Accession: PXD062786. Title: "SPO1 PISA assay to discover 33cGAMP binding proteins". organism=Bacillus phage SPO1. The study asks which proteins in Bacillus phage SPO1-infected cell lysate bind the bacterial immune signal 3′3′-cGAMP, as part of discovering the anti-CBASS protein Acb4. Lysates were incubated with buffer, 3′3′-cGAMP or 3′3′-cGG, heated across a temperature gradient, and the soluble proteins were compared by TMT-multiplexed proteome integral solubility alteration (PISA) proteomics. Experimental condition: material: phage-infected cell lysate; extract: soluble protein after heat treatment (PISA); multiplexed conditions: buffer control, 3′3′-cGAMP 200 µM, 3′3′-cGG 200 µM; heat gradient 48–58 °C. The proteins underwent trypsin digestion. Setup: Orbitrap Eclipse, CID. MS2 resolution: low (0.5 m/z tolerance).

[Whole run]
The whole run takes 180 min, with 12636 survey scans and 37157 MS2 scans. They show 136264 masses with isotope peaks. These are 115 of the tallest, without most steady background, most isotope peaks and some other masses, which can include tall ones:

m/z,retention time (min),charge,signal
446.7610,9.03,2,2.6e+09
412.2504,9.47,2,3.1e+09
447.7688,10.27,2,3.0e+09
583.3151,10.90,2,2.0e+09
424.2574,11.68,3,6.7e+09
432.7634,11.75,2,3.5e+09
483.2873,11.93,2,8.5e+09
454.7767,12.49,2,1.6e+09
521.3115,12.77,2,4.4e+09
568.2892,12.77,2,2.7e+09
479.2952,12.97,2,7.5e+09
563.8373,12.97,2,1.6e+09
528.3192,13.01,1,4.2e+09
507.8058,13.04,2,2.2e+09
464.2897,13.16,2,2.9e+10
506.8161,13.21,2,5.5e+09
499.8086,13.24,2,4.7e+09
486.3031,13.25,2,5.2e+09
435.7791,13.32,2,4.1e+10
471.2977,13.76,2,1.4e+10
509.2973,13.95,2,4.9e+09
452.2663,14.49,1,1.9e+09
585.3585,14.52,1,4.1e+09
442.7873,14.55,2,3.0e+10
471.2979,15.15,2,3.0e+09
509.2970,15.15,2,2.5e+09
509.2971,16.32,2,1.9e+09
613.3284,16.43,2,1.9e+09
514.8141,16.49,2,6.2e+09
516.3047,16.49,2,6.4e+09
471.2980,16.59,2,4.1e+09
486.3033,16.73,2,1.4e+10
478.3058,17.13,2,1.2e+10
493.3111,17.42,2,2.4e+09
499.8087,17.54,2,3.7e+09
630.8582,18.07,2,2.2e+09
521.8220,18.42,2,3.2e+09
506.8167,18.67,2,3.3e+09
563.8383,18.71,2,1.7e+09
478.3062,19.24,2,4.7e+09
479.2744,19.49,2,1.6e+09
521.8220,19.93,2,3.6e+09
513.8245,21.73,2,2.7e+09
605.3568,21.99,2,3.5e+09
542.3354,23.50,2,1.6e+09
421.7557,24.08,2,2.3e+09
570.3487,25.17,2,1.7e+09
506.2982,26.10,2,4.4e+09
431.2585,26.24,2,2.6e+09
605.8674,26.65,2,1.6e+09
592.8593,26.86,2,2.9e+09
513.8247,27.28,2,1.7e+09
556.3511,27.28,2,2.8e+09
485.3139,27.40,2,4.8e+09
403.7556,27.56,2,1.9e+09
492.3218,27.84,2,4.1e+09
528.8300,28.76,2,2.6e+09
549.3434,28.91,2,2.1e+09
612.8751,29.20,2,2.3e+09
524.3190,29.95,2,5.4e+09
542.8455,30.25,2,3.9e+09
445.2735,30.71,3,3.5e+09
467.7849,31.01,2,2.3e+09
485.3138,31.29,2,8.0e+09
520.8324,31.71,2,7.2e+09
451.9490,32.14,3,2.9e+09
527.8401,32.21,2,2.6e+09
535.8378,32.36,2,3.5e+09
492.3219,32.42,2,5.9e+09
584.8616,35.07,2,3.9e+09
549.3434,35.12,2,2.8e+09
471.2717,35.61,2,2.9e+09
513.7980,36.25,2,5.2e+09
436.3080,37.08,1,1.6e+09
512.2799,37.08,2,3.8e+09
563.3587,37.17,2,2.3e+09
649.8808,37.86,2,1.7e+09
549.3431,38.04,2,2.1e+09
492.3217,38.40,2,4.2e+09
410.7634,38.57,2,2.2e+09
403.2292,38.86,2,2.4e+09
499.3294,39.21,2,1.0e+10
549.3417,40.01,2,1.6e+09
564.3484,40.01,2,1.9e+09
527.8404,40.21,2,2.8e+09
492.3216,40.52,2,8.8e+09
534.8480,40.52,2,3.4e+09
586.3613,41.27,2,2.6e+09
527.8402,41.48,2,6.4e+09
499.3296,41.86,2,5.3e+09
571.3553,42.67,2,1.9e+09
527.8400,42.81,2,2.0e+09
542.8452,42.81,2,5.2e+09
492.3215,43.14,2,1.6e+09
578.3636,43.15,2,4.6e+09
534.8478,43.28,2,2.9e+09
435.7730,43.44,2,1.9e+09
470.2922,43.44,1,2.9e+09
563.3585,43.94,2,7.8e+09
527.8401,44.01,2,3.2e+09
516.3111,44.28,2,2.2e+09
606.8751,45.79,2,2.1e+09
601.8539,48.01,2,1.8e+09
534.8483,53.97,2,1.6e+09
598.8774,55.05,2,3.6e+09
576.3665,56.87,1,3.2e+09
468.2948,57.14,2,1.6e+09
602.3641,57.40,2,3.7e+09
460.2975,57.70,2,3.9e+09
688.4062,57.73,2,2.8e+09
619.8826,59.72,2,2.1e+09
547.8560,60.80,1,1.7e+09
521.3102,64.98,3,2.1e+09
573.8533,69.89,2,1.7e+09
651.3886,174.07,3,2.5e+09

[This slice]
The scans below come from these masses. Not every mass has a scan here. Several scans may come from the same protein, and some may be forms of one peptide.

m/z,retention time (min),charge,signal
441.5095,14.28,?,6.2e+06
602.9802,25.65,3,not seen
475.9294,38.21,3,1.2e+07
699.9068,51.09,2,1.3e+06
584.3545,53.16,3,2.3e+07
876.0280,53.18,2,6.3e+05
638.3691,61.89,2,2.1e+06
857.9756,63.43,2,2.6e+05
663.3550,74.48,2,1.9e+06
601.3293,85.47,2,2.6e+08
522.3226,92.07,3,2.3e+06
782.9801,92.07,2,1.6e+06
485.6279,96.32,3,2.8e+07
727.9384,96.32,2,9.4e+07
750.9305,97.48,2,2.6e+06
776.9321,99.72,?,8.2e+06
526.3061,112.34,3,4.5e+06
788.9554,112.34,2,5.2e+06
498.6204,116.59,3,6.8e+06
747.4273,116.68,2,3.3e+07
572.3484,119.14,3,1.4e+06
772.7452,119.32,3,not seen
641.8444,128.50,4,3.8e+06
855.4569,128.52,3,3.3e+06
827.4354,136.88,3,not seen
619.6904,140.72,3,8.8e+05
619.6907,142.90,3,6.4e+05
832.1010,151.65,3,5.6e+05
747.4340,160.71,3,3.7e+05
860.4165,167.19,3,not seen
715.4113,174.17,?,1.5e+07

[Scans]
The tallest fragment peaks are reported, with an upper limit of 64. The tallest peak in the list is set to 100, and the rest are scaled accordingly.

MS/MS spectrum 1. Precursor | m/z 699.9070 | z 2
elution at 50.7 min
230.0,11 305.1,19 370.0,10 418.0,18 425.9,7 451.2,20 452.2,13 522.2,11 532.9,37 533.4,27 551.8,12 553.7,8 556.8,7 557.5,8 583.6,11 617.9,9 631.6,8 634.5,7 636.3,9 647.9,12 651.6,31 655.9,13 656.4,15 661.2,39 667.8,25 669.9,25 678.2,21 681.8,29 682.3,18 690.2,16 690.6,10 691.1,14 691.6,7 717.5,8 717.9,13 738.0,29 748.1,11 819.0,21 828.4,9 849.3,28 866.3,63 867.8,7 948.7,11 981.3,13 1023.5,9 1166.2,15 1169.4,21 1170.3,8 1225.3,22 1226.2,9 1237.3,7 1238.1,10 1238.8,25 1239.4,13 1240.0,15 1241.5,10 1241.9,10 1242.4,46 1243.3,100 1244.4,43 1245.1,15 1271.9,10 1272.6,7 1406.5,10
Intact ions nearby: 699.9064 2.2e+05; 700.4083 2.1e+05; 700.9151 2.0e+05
Shortlist: {"(tmtpro)-LENSEAK(tmtpro)": "good"}
Peak annotations:
661.2: b(3)+
651.6: y(3)+
738.0: y(4)+
451.2: y(1)+
418.0: b(1)+
981.3: y(6)+
748.1: b(4)+
522.2: y(2)+
690.6: prec-H2O++

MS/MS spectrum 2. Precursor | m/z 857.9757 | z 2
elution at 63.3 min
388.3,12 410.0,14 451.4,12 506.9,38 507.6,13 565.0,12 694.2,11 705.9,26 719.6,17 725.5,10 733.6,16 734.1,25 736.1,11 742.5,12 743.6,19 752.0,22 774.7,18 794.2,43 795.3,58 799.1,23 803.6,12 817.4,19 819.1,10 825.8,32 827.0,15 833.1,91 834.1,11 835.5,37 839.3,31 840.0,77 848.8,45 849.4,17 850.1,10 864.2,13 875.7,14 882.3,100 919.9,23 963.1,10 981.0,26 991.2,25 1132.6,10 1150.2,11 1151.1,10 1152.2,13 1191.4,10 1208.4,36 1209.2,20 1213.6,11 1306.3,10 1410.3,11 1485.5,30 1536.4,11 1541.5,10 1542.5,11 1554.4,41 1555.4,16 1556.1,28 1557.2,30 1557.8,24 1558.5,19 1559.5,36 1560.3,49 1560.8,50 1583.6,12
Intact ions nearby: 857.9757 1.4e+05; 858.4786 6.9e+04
Shortlist: {"(tmtpro)-SDNLVSTENK(tmtpro)": "firm"}
Peak annotations:
882.3: y(5)+
833.1: b(5)+
795.3: y(4)+
848.8: prec-H2O++
506.9: b(2)+
1208.4: y(8)+
734.1: b(4)+
1209.2: y(8)+ 13C
864.2: y(5)-H2O+
565.0: y(2)+
1150.2: b(8)+
694.2: y(3)+
834.1: b(5)+ 13C
1191.4: y(8)-NH3+
1151.1: b(8)+ 13C

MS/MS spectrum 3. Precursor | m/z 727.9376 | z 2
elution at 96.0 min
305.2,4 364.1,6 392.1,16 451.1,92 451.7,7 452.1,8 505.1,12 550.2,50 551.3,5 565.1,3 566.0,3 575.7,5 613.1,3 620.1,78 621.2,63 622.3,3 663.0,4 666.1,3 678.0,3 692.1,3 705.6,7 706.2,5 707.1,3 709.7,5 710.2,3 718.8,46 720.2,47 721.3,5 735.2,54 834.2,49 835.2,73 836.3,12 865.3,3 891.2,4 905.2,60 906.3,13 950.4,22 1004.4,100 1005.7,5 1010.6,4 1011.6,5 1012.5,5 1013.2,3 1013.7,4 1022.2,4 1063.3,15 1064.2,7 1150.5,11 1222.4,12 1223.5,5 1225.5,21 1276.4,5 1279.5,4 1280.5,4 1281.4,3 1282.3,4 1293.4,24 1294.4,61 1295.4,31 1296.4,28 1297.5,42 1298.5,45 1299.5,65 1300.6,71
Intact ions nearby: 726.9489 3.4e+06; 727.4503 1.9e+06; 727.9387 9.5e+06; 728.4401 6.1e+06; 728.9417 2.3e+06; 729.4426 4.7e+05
Shortlist: {"(tmtpro)-SLDDVAVK(tmtpro)": "firm"}
Peak annotations:
1004.4: b(7)+
451.1: y(1)+
620.1: b(3)+
835.2: y(5)+
905.2: b(6)+
735.2: b(4)+
550.2: y(2)+
834.2: b(5)+
720.2: y(4)+
718.8: prec-H2O++
950.4: y(6)+
392.1: b(1)+
1063.3: y(7)+
906.3: b(6)+ 13C
505.1: b(2)+
836.3: y(5)+ 13C
1064.2: y(7)+ 13C
364.1: a(1)+
721.3: y(4)+ 13C
551.3: y(2)+ 13C

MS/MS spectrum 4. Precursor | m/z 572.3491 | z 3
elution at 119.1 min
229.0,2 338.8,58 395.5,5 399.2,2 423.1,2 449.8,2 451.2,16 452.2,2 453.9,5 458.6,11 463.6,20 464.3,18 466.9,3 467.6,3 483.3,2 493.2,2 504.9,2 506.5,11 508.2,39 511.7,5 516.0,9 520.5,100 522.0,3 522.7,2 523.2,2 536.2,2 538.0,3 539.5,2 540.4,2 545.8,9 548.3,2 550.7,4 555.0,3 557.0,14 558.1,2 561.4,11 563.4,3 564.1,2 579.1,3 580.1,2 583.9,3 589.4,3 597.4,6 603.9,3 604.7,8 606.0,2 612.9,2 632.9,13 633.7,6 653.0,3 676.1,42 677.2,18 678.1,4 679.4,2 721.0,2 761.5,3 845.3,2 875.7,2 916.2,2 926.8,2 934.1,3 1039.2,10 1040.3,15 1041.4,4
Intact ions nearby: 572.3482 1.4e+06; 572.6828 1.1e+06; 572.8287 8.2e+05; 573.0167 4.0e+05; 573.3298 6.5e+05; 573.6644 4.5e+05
Shortlist: {"(tmtpro)-HIELEIPAGK(tmtpro)": "firm"}
Peak annotations:
520.5: b(6)++
338.8: y(4)++
676.1: y(4)+
508.2: y(2)+
463.6: b(5)++
677.2: y(4)+ 13C
451.2: y(1)+
632.9: b(9)++
516.0: y(7)++
399.2: b(4)++
452.2: y(1)+ 13C

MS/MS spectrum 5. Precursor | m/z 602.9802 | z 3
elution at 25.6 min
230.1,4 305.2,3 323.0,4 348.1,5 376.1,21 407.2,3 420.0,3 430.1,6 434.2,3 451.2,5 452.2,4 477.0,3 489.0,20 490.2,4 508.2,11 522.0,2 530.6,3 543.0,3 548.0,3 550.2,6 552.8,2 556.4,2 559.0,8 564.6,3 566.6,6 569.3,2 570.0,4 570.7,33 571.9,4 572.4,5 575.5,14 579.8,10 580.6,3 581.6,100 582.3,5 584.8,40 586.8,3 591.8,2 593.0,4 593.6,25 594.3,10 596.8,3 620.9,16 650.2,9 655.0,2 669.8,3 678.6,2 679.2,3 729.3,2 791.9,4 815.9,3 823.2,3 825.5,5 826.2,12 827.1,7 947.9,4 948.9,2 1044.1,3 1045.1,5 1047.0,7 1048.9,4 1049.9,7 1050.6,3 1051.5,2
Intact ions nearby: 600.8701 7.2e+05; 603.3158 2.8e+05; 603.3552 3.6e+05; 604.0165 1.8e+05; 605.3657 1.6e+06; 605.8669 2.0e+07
Shortlist: {"(tmtpro)-M(ox)DHEDTHLGK(tmtpro)": "firm"}
Peak annotations:
584.8: b(7)-H2O++
593.6: b(7)++
620.9: y(8)++
508.2: y(2)+
650.2: b(8)++
451.2: y(1)+

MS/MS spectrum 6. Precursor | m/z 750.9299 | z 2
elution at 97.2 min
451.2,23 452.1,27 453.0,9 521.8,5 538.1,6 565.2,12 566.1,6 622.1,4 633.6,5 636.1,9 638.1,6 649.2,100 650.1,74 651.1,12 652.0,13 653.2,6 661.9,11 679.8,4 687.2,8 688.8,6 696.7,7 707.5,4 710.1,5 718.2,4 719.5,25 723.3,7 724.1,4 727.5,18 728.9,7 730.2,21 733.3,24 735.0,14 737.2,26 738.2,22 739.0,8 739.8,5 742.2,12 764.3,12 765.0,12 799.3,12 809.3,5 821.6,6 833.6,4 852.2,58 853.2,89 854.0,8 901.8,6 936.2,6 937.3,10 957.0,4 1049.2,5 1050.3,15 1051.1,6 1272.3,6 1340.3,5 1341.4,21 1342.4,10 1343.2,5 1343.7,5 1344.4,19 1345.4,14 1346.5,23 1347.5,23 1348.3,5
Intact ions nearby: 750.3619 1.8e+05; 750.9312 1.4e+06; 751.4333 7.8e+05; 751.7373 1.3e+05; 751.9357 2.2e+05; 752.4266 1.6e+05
Shortlist: {"(tmtpro)-FIGDDPTK(tmtpro)": "tentative"}
Peak annotations:
649.2: y(3)+
852.2: b(5)+
452.1: b(1)+
737.2: b(4)+
451.2: y(1)+
1050.3: b(7)+
565.2: b(2)+
764.3: y(4)+
453.0: b(1)+ 13C
1051.1: b(7)+ 13C
622.1: b(3)+

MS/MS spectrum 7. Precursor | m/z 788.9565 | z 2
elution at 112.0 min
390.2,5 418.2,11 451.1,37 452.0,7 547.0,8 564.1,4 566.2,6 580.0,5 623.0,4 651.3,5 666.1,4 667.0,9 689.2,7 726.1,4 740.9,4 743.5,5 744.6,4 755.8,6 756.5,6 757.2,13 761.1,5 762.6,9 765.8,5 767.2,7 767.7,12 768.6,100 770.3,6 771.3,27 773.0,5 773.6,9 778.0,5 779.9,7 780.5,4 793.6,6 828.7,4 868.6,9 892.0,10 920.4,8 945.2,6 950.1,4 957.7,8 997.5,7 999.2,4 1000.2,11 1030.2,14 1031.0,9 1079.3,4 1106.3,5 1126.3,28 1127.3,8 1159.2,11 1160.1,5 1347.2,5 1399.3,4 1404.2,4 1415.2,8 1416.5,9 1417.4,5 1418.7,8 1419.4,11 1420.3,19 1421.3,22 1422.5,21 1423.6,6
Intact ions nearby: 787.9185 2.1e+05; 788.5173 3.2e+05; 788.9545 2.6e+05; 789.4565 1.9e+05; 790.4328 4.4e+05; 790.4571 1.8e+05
Shortlist: {"(tmtpro)-IEYSLTDK(tmtpro)": "good"}
Peak annotations:
451.1: y(1)+
1126.3: b(7)+
1030.2: y(6)+
418.2: b(1)+
1159.2: y(7)+
1031.0: y(6)+ 13C
667.0: y(3)+
547.0: b(2)+
1127.3: b(7)+ 13C
452.0: y(1)+ 13C
566.2: y(2)+
1160.1: y(7)+ 13C

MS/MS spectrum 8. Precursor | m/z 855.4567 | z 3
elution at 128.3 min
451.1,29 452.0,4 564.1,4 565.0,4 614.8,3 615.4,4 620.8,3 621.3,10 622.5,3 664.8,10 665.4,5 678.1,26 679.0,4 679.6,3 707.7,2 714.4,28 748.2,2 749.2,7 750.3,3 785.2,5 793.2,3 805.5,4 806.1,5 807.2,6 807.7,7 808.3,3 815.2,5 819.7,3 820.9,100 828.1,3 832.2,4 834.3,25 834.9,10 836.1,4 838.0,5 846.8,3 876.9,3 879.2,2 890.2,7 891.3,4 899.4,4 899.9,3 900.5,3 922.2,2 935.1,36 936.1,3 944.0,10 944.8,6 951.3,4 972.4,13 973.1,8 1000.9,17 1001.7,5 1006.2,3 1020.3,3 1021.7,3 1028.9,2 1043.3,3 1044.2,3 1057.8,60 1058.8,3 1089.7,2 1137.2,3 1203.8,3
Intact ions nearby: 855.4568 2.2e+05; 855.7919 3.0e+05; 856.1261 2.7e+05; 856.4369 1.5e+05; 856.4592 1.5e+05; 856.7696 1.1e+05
Shortlist: {"(tmtpro)-SGNAHEVDDVVWTTAGGIK(tmtpro)": "firm"}
Peak annotations:
1057.8: b(18)++
935.1: b(15)-H2O++ or b(15)-NH3++
451.1: y(1)+
714.4: b(11)++
678.1: y(4)+
1000.9: b(17)++
972.4: b(16)++
944.0: b(15)++
664.8: b(10)++
621.3: y(3)+
749.2: y(5)+
452.0: y(1)+ 13C
679.0: y(4)+ 13C
951.3: y(7)+
564.1: y(2)+
750.3: y(5)+ 13C

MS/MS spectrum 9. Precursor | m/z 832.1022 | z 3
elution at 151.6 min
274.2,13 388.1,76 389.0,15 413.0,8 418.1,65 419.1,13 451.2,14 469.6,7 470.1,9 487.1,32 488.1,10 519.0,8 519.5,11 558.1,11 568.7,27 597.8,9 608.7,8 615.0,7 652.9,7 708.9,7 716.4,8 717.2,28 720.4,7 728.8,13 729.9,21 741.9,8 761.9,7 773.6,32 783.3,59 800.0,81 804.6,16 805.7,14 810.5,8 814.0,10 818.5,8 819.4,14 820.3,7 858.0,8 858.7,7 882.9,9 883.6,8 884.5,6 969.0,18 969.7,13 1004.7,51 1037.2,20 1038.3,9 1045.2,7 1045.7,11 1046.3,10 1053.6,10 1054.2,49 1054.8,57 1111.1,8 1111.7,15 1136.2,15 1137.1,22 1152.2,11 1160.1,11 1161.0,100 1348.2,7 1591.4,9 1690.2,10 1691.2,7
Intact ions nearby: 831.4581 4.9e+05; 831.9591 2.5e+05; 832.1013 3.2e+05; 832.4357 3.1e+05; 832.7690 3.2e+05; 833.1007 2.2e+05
Shortlist: {"(tmtpro)-IPYM(ox)LVVGDQEAENGAVNVR": "good"}
Peak annotations:
1161.0: b(19)++
388.1: y(3)+
418.1: b(1)+
783.3: b(11)++
1004.7: b(16)++
1054.2: b(17)++
487.1: y(4)+
568.7: b(7)++
1037.2: b(6)+
969.0: b(15)++
389.0: y(3)+ 13C
819.4: b(12)++
419.1: b(1)+ 13C
274.2: y(2)+
558.1: y(5)+
488.1: y(4)+ 13C
1038.3: b(6)+ 13C
413.0: b(4)++
1111.1: b(18)++
883.6: b(13)++
469.6: b(5)++
720.4: y(14)-H2O++
615.0: y(6)+

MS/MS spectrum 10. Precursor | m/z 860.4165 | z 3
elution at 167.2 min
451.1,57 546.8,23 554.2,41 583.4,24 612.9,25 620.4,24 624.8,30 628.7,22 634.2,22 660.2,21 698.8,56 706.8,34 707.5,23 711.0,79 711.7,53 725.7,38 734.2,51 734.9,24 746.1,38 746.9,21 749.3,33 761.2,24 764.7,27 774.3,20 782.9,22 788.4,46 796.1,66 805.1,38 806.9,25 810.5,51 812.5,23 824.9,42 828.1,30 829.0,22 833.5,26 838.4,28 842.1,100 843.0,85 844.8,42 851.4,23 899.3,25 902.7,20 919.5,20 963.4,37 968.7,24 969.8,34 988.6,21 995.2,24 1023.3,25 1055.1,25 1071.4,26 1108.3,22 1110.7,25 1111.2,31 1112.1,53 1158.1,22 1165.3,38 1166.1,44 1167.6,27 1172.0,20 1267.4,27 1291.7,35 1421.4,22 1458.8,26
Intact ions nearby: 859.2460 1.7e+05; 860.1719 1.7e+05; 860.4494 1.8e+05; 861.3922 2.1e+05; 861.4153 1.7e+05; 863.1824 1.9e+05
Shortlist: {"(tmtpro)-NGESDYPVTFGPDIM(ox)NYLAR": "good"}
Peak annotations:
963.4: b(15)-H2O++
1111.2: b(17)++
1267.4: b(9)+
1167.6: b(18)++
833.5: b(13)-H2O++
899.3: b(14)++
583.4: y(10)++
707.5: y(12)++
1108.3: y(9)+

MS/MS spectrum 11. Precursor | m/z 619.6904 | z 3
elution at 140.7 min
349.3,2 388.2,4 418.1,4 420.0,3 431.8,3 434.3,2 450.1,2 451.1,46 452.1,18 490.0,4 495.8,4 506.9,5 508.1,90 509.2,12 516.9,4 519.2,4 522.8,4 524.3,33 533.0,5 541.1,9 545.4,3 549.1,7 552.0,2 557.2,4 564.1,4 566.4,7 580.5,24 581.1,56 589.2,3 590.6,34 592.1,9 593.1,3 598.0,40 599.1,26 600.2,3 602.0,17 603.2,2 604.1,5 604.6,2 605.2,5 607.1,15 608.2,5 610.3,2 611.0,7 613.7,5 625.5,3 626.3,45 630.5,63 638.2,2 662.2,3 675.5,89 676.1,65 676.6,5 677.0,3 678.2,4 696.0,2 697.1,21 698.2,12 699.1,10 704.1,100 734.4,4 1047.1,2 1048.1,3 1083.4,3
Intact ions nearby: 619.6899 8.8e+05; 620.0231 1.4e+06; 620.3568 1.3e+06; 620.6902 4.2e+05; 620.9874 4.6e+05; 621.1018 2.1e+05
Shortlist: {"(tmtpro)-EDLEAQGIVFK(tmtpro)": "firm"}
Peak annotations:
704.1: b(10)++
630.5: b(9)++
451.1: y(1)+
598.0: y(2)+ or y(8)++
524.3: b(7)++
580.5: b(8)++
697.1: y(3)+
452.1: y(1)+ 13C
698.2: y(3)+ 13C
549.1: b(2)+
662.2: b(3)+

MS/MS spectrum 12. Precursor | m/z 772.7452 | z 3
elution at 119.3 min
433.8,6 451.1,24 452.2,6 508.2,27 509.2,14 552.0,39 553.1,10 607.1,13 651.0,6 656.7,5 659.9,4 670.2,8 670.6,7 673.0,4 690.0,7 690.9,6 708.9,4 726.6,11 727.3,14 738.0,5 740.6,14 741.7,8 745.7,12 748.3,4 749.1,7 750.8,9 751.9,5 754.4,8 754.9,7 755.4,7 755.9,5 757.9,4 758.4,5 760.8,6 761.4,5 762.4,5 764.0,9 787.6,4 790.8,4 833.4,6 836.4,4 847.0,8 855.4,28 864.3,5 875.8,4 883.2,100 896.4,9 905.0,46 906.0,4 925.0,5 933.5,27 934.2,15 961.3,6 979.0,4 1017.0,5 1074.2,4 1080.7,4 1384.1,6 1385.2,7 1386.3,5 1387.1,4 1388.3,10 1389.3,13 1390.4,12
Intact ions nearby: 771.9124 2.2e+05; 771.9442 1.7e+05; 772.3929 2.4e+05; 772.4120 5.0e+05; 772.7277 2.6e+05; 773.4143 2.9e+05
Shortlist: {"(tmtpro)-EDLQM(ox)ESEGIVNVTK(tmtpro)": "firm"}
Peak annotations:
883.2: b(13)++
552.0: y(2)+
451.1: y(1)+
727.3: b(10)++
553.1: y(2)+ 13C
764.0: y(11)++
670.2: b(9)++
452.2: y(1)+ 13C
833.4: b(12)++

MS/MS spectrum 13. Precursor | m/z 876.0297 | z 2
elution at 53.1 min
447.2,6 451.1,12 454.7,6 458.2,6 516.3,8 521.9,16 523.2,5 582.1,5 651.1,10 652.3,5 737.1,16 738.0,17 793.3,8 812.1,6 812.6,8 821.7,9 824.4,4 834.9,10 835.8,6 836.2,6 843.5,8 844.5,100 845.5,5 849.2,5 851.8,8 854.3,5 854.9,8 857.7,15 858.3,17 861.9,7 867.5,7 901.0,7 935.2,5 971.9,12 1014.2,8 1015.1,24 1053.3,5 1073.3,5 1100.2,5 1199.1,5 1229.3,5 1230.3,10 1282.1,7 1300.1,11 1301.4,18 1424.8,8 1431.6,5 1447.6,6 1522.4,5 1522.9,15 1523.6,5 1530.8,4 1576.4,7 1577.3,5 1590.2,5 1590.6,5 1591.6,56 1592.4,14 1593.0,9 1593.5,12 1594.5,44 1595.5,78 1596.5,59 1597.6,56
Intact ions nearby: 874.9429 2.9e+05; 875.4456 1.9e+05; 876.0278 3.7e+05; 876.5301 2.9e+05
Shortlist: {"(tmtpro)-K(tmtpro)YAEEAK(tmtpro)": "good"}
Peak annotations:
521.9: y(2)+
737.1: b(1)+
451.1: y(1)+
651.1: y(3)+
1014.2: y(6)+
1229.3: b(5)+

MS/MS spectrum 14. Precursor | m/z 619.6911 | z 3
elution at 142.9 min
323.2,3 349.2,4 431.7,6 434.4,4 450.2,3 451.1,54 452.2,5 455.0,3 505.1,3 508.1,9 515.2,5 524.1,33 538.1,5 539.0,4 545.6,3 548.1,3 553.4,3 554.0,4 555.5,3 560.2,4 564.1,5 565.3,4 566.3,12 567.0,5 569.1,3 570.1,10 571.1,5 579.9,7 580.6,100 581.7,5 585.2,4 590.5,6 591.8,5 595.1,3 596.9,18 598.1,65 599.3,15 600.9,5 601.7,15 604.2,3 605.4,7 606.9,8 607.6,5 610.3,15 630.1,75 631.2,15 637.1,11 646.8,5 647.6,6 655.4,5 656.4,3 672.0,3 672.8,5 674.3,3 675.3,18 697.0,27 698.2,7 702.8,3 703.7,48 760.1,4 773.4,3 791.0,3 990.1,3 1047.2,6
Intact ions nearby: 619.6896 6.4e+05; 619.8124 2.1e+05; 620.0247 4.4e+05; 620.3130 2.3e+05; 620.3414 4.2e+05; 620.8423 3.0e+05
Same precursor as scan 11, but 2 min later. Recurring here: scan 11's b(7)++, b(8)++, b(9)++, b(10)++, y(1)+ and y(3)+.
Shortlist: {"(tmtpro)-EDLEAQGIVFK(tmtpro)": "firm"}
Peak annotations:
580.6: b(8)++
630.1: b(9)++
598.1: y(2)+ or y(8)++
451.1: y(1)+
703.7: b(10)++
524.1: b(7)++
697.0: y(3)+
1047.2: b(7)+
452.2: y(1)+ 13C
791.0: b(4)+

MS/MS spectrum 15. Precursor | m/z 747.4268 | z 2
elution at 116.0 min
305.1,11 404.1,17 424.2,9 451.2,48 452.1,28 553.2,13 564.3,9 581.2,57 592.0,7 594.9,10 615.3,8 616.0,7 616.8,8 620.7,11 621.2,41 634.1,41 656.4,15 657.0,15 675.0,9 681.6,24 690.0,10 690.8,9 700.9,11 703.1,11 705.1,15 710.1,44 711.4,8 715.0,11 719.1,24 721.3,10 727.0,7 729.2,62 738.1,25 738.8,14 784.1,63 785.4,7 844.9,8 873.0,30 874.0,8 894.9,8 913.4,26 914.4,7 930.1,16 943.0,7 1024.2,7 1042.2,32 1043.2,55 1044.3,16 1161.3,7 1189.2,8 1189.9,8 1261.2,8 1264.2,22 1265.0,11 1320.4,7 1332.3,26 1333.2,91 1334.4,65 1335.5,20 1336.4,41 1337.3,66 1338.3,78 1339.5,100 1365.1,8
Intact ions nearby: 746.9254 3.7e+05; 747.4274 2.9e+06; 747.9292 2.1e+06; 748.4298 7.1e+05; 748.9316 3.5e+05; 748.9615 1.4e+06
Shortlist: {"(tmtpro)-FEEYGLK(tmtpro)": "firm"}
Peak annotations:
784.1: y(4)+
581.2: b(2)+
1043.2: b(6)+
451.2: y(1)+
710.1: b(3)+
621.2: y(3)+
1042.2: y(6)+
873.0: b(4)+
913.4: y(5)+
738.1: prec-H2O++
930.1: b(5)+
1044.3: b(6)+ 13C
553.2: a(2)+
424.2: a(1)+
564.3: y(2)+
874.0: b(4)+ 13C
1024.2: y(6)-H2O+
914.4: y(5)+ 13C

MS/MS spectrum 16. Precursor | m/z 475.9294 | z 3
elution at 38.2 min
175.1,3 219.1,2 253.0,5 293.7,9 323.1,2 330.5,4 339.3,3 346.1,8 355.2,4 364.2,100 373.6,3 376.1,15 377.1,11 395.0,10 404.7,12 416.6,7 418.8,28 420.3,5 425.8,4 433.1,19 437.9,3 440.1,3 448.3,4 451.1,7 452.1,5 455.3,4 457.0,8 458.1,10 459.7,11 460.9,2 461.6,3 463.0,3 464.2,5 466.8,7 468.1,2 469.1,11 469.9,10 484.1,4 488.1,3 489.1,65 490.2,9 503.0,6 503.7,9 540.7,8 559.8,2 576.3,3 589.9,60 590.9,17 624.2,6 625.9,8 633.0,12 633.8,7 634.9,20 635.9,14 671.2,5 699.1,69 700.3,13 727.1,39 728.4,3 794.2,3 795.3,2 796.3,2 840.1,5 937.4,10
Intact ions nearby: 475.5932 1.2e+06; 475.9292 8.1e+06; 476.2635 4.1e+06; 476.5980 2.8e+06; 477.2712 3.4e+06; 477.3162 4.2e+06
Shortlist: {"(tmtpro)-AIPLHDENGR": "firm"}
Peak annotations:
364.2: y(6)++
699.1: b(4)+
489.1: b(2)+
589.9: y(5)+
727.1: y(6)+
418.8: b(5)++
590.9: y(5)+ 13C
376.1: b(1)+
700.3: b(4)+ 13C
469.1: y(8)++
937.4: y(8)+
458.1: y(4)-NH3+
490.2: b(2)+ 13C
293.7: b(3)++
457.0: y(4)-H2O+
346.1: y(3)+
540.7: b(7)++
840.1: y(7)+
175.1: y(1)+

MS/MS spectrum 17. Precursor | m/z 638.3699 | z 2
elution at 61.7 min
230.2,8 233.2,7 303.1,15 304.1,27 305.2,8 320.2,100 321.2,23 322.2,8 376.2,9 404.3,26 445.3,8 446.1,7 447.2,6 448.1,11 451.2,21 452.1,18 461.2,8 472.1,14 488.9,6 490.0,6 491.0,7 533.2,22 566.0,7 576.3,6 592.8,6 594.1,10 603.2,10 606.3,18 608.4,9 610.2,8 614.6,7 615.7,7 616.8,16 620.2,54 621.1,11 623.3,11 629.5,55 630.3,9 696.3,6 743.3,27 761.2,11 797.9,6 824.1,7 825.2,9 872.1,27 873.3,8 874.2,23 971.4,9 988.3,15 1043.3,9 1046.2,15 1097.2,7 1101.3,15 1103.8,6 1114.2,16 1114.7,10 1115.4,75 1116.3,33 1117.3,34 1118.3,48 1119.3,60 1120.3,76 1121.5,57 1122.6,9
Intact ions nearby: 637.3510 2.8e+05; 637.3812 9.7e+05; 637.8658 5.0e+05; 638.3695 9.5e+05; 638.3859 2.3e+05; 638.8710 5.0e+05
Shortlist: {"(tmtpro)-VENNIGGIR": "firm"}
Peak annotations:
629.5: prec-H2O++
743.3: y(7)+
872.1: y(8)+
404.3: b(1)+
874.2: b(5)+
533.2: b(2)+
1101.3: b(8)+
988.3: b(7)+
761.2: b(4)+
376.2: a(1)+
971.4: b(7)-NH3+
873.3: y(8)+ 13C

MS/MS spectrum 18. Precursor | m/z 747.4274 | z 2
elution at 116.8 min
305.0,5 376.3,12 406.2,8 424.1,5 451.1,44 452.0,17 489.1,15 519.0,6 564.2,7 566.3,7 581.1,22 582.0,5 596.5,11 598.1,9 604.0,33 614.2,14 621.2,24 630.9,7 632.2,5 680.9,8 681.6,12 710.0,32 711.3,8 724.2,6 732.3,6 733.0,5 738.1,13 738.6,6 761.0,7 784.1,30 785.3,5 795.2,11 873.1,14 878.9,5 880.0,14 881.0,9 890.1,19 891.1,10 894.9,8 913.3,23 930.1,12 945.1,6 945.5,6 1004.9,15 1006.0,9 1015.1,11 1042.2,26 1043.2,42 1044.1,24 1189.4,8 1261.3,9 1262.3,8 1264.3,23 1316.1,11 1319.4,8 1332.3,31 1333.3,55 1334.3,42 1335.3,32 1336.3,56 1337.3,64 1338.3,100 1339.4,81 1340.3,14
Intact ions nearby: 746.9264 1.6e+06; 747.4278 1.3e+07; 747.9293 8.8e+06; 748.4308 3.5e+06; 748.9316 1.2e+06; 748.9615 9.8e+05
The same precursor as scan 15. The peaks in common include scan 15's b(5)+, b(6)+, y(1)+, y(2)+, y(3)+, y(4)+, y(5)+ and y(6)+.
Shortlist: {"(tmtpro)-FEEYGLK(tmtpro)": "good"}
Peak annotations:
451.1: y(1)+
1043.2: b(6)+
710.0: b(3)+
784.1: y(4)+
1042.2: y(6)+
1044.1: b(6)+ 13C
621.2: y(3)+
913.3: y(5)+
581.1: b(2)+
873.1: b(4)+
738.1: prec-H2O++
930.1: b(5)+
564.2: y(2)+
424.1: a(1)+
785.3: y(4)+ 13C
582.0: b(2)+ 13C

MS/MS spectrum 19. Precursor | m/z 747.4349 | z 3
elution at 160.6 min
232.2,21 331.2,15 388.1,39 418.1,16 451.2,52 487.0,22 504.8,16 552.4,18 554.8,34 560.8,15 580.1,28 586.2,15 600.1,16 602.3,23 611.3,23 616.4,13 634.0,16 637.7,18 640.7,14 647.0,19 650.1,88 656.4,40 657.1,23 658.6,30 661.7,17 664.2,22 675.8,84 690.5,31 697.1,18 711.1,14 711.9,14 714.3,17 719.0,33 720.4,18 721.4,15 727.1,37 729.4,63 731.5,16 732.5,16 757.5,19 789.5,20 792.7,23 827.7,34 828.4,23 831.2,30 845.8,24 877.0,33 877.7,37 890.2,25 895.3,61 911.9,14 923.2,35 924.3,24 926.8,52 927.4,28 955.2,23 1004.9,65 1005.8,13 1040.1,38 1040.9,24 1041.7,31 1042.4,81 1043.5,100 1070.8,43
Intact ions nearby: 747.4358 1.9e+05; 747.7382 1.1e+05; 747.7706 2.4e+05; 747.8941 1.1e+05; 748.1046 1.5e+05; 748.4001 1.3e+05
Shortlist: {"(tmtpro)-IK(tmtpro)EELEYFEK(tmtpro)": "good"}
Peak annotations:
675.8: b(6)++
895.3: b(9)++
451.2: y(1)+
727.1: y(3)+
554.8: b(4)++
831.2: b(8)++
580.1: y(2)+
890.2: y(4)+
611.3: b(5)++
602.3: b(5)-H2O++ or y(9)-H2O+++
757.5: b(7)++
418.1: b(1)+
911.9: y(9)++

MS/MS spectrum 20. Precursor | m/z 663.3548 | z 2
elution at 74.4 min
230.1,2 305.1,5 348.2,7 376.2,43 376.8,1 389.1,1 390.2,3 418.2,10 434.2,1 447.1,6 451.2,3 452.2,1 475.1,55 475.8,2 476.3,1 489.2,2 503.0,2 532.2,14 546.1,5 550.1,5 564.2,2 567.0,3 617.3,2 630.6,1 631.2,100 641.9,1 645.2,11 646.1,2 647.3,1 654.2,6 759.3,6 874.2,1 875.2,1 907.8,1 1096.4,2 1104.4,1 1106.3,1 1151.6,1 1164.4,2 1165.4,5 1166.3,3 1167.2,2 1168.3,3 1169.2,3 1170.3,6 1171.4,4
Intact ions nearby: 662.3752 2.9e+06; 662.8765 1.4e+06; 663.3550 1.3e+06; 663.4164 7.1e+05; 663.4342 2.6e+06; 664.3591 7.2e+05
Shortlist: {"(tmtpro)-M(ox)DAIGELTR": "good"}
Peak annotations:
759.3: y(7)+

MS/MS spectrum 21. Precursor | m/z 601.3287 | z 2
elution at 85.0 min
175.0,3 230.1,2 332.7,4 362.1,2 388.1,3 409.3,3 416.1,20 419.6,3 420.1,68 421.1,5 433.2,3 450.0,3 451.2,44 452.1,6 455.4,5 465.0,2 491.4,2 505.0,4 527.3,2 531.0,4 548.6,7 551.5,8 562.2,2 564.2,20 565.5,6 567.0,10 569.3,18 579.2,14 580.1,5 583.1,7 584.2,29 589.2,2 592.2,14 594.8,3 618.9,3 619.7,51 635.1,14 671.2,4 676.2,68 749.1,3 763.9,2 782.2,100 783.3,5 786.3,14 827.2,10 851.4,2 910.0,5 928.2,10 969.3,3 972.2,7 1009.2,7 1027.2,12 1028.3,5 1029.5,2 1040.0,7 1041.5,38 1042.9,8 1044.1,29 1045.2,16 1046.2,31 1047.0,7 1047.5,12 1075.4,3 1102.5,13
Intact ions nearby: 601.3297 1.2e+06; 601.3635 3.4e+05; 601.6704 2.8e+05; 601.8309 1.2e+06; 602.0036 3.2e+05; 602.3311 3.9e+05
Shortlist: {"(tmtpro)-DFPYTVR": "good"}
Peak annotations:
782.2: y(6)+
420.1: b(1)+
635.1: y(5)+
592.2: prec-H2O++
567.0: b(2)+
827.2: b(4)+
928.2: b(5)+
1009.2: b(6)-H2O+
421.1: b(1)+ 13C
783.3: y(6)+ 13C
175.0: y(1)+

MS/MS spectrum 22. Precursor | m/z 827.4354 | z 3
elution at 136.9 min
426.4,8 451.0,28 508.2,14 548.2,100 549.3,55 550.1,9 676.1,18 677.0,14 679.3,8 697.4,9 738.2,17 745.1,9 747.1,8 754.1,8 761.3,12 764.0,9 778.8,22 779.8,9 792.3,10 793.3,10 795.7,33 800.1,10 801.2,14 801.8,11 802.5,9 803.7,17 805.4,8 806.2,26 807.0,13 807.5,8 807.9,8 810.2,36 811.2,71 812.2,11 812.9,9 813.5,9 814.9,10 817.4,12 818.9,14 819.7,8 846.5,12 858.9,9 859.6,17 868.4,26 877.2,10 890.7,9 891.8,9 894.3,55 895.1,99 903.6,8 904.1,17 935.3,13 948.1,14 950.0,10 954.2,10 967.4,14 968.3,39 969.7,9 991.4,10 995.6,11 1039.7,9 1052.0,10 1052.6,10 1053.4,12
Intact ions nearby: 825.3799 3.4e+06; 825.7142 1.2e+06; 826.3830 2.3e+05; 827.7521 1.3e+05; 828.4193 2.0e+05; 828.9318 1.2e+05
Shortlist: no reliable match

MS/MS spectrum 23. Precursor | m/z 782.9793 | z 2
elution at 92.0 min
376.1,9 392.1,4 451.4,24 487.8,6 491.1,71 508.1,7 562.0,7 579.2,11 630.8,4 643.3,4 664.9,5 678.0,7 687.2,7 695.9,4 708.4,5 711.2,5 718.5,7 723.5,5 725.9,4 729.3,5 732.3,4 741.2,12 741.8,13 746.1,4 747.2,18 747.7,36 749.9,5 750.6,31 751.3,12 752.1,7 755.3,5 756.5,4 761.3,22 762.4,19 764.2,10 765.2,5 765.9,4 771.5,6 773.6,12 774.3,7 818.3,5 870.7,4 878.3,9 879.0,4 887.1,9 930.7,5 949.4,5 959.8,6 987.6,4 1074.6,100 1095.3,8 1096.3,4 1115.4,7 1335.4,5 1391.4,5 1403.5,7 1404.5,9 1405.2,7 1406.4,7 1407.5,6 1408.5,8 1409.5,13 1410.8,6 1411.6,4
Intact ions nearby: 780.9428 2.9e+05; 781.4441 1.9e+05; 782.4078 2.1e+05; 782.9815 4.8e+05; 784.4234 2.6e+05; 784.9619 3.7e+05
Shortlist: {"(tmtpro)-ADPVTVVQK(tmtpro)": "firm"}
Peak annotations:
1074.6: y(7)+
491.1: b(2)+
451.4: y(1)+
773.6: prec-H2O++
579.2: y(2)+
887.1: b(6)+
376.1: b(1)+
878.3: y(5)+
687.2: b(4)+

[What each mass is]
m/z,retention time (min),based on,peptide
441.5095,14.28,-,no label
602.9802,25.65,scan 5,(tmtpro)-M(ox)DHEDTHLGK(tmtpro)
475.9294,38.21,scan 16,(tmtpro)-AIPLHDENGR
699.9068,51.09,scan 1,(tmtpro)-LENSEAK(tmtpro)
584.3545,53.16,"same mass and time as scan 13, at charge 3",(tmtpro)-K(tmtpro)YAEEAK(tmtpro)
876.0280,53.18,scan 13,(tmtpro)-K(tmtpro)YAEEAK(tmtpro)
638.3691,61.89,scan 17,(tmtpro)-VENNIGGIR
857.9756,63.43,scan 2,(tmtpro)-SDNLVSTENK(tmtpro)
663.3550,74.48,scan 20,(tmtpro)-M(ox)DAIGELTR
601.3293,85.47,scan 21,(tmtpro)-DFPYTVR
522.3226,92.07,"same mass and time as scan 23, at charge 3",(tmtpro)-ADPVTVVQK(tmtpro)
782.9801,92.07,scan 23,(tmtpro)-ADPVTVVQK(tmtpro)
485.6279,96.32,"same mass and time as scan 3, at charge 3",(tmtpro)-SLDDVAVK(tmtpro)
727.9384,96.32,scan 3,(tmtpro)-SLDDVAVK(tmtpro)
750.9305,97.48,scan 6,(tmtpro)-FIGDDPTK(tmtpro) (uncertain)
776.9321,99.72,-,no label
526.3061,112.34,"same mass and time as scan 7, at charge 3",(tmtpro)-IEYSLTDK(tmtpro)
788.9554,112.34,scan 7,(tmtpro)-IEYSLTDK(tmtpro)
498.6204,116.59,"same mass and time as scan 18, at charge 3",(tmtpro)-FEEYGLK(tmtpro)
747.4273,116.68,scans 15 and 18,(tmtpro)-FEEYGLK(tmtpro)
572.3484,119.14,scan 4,(tmtpro)-HIELEIPAGK(tmtpro)
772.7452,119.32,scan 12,(tmtpro)-EDLQM(ox)ESEGIVNVTK(tmtpro)
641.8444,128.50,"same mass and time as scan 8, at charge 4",(tmtpro)-SGNAHEVDDVVWTTAGGIK(tmtpro)
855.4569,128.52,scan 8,(tmtpro)-SGNAHEVDDVVWTTAGGIK(tmtpro)
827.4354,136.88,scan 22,no label
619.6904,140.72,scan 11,(tmtpro)-EDLEAQGIVFK(tmtpro)
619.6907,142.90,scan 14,(tmtpro)-EDLEAQGIVFK(tmtpro)
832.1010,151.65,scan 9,(tmtpro)-IPYM(ox)LVVGDQEAENGAVNVR
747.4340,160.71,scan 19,(tmtpro)-IK(tmtpro)EELEYFEK(tmtpro)
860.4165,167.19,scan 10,(tmtpro)-NGESDYPVTFGPDIM(ox)NYLAR
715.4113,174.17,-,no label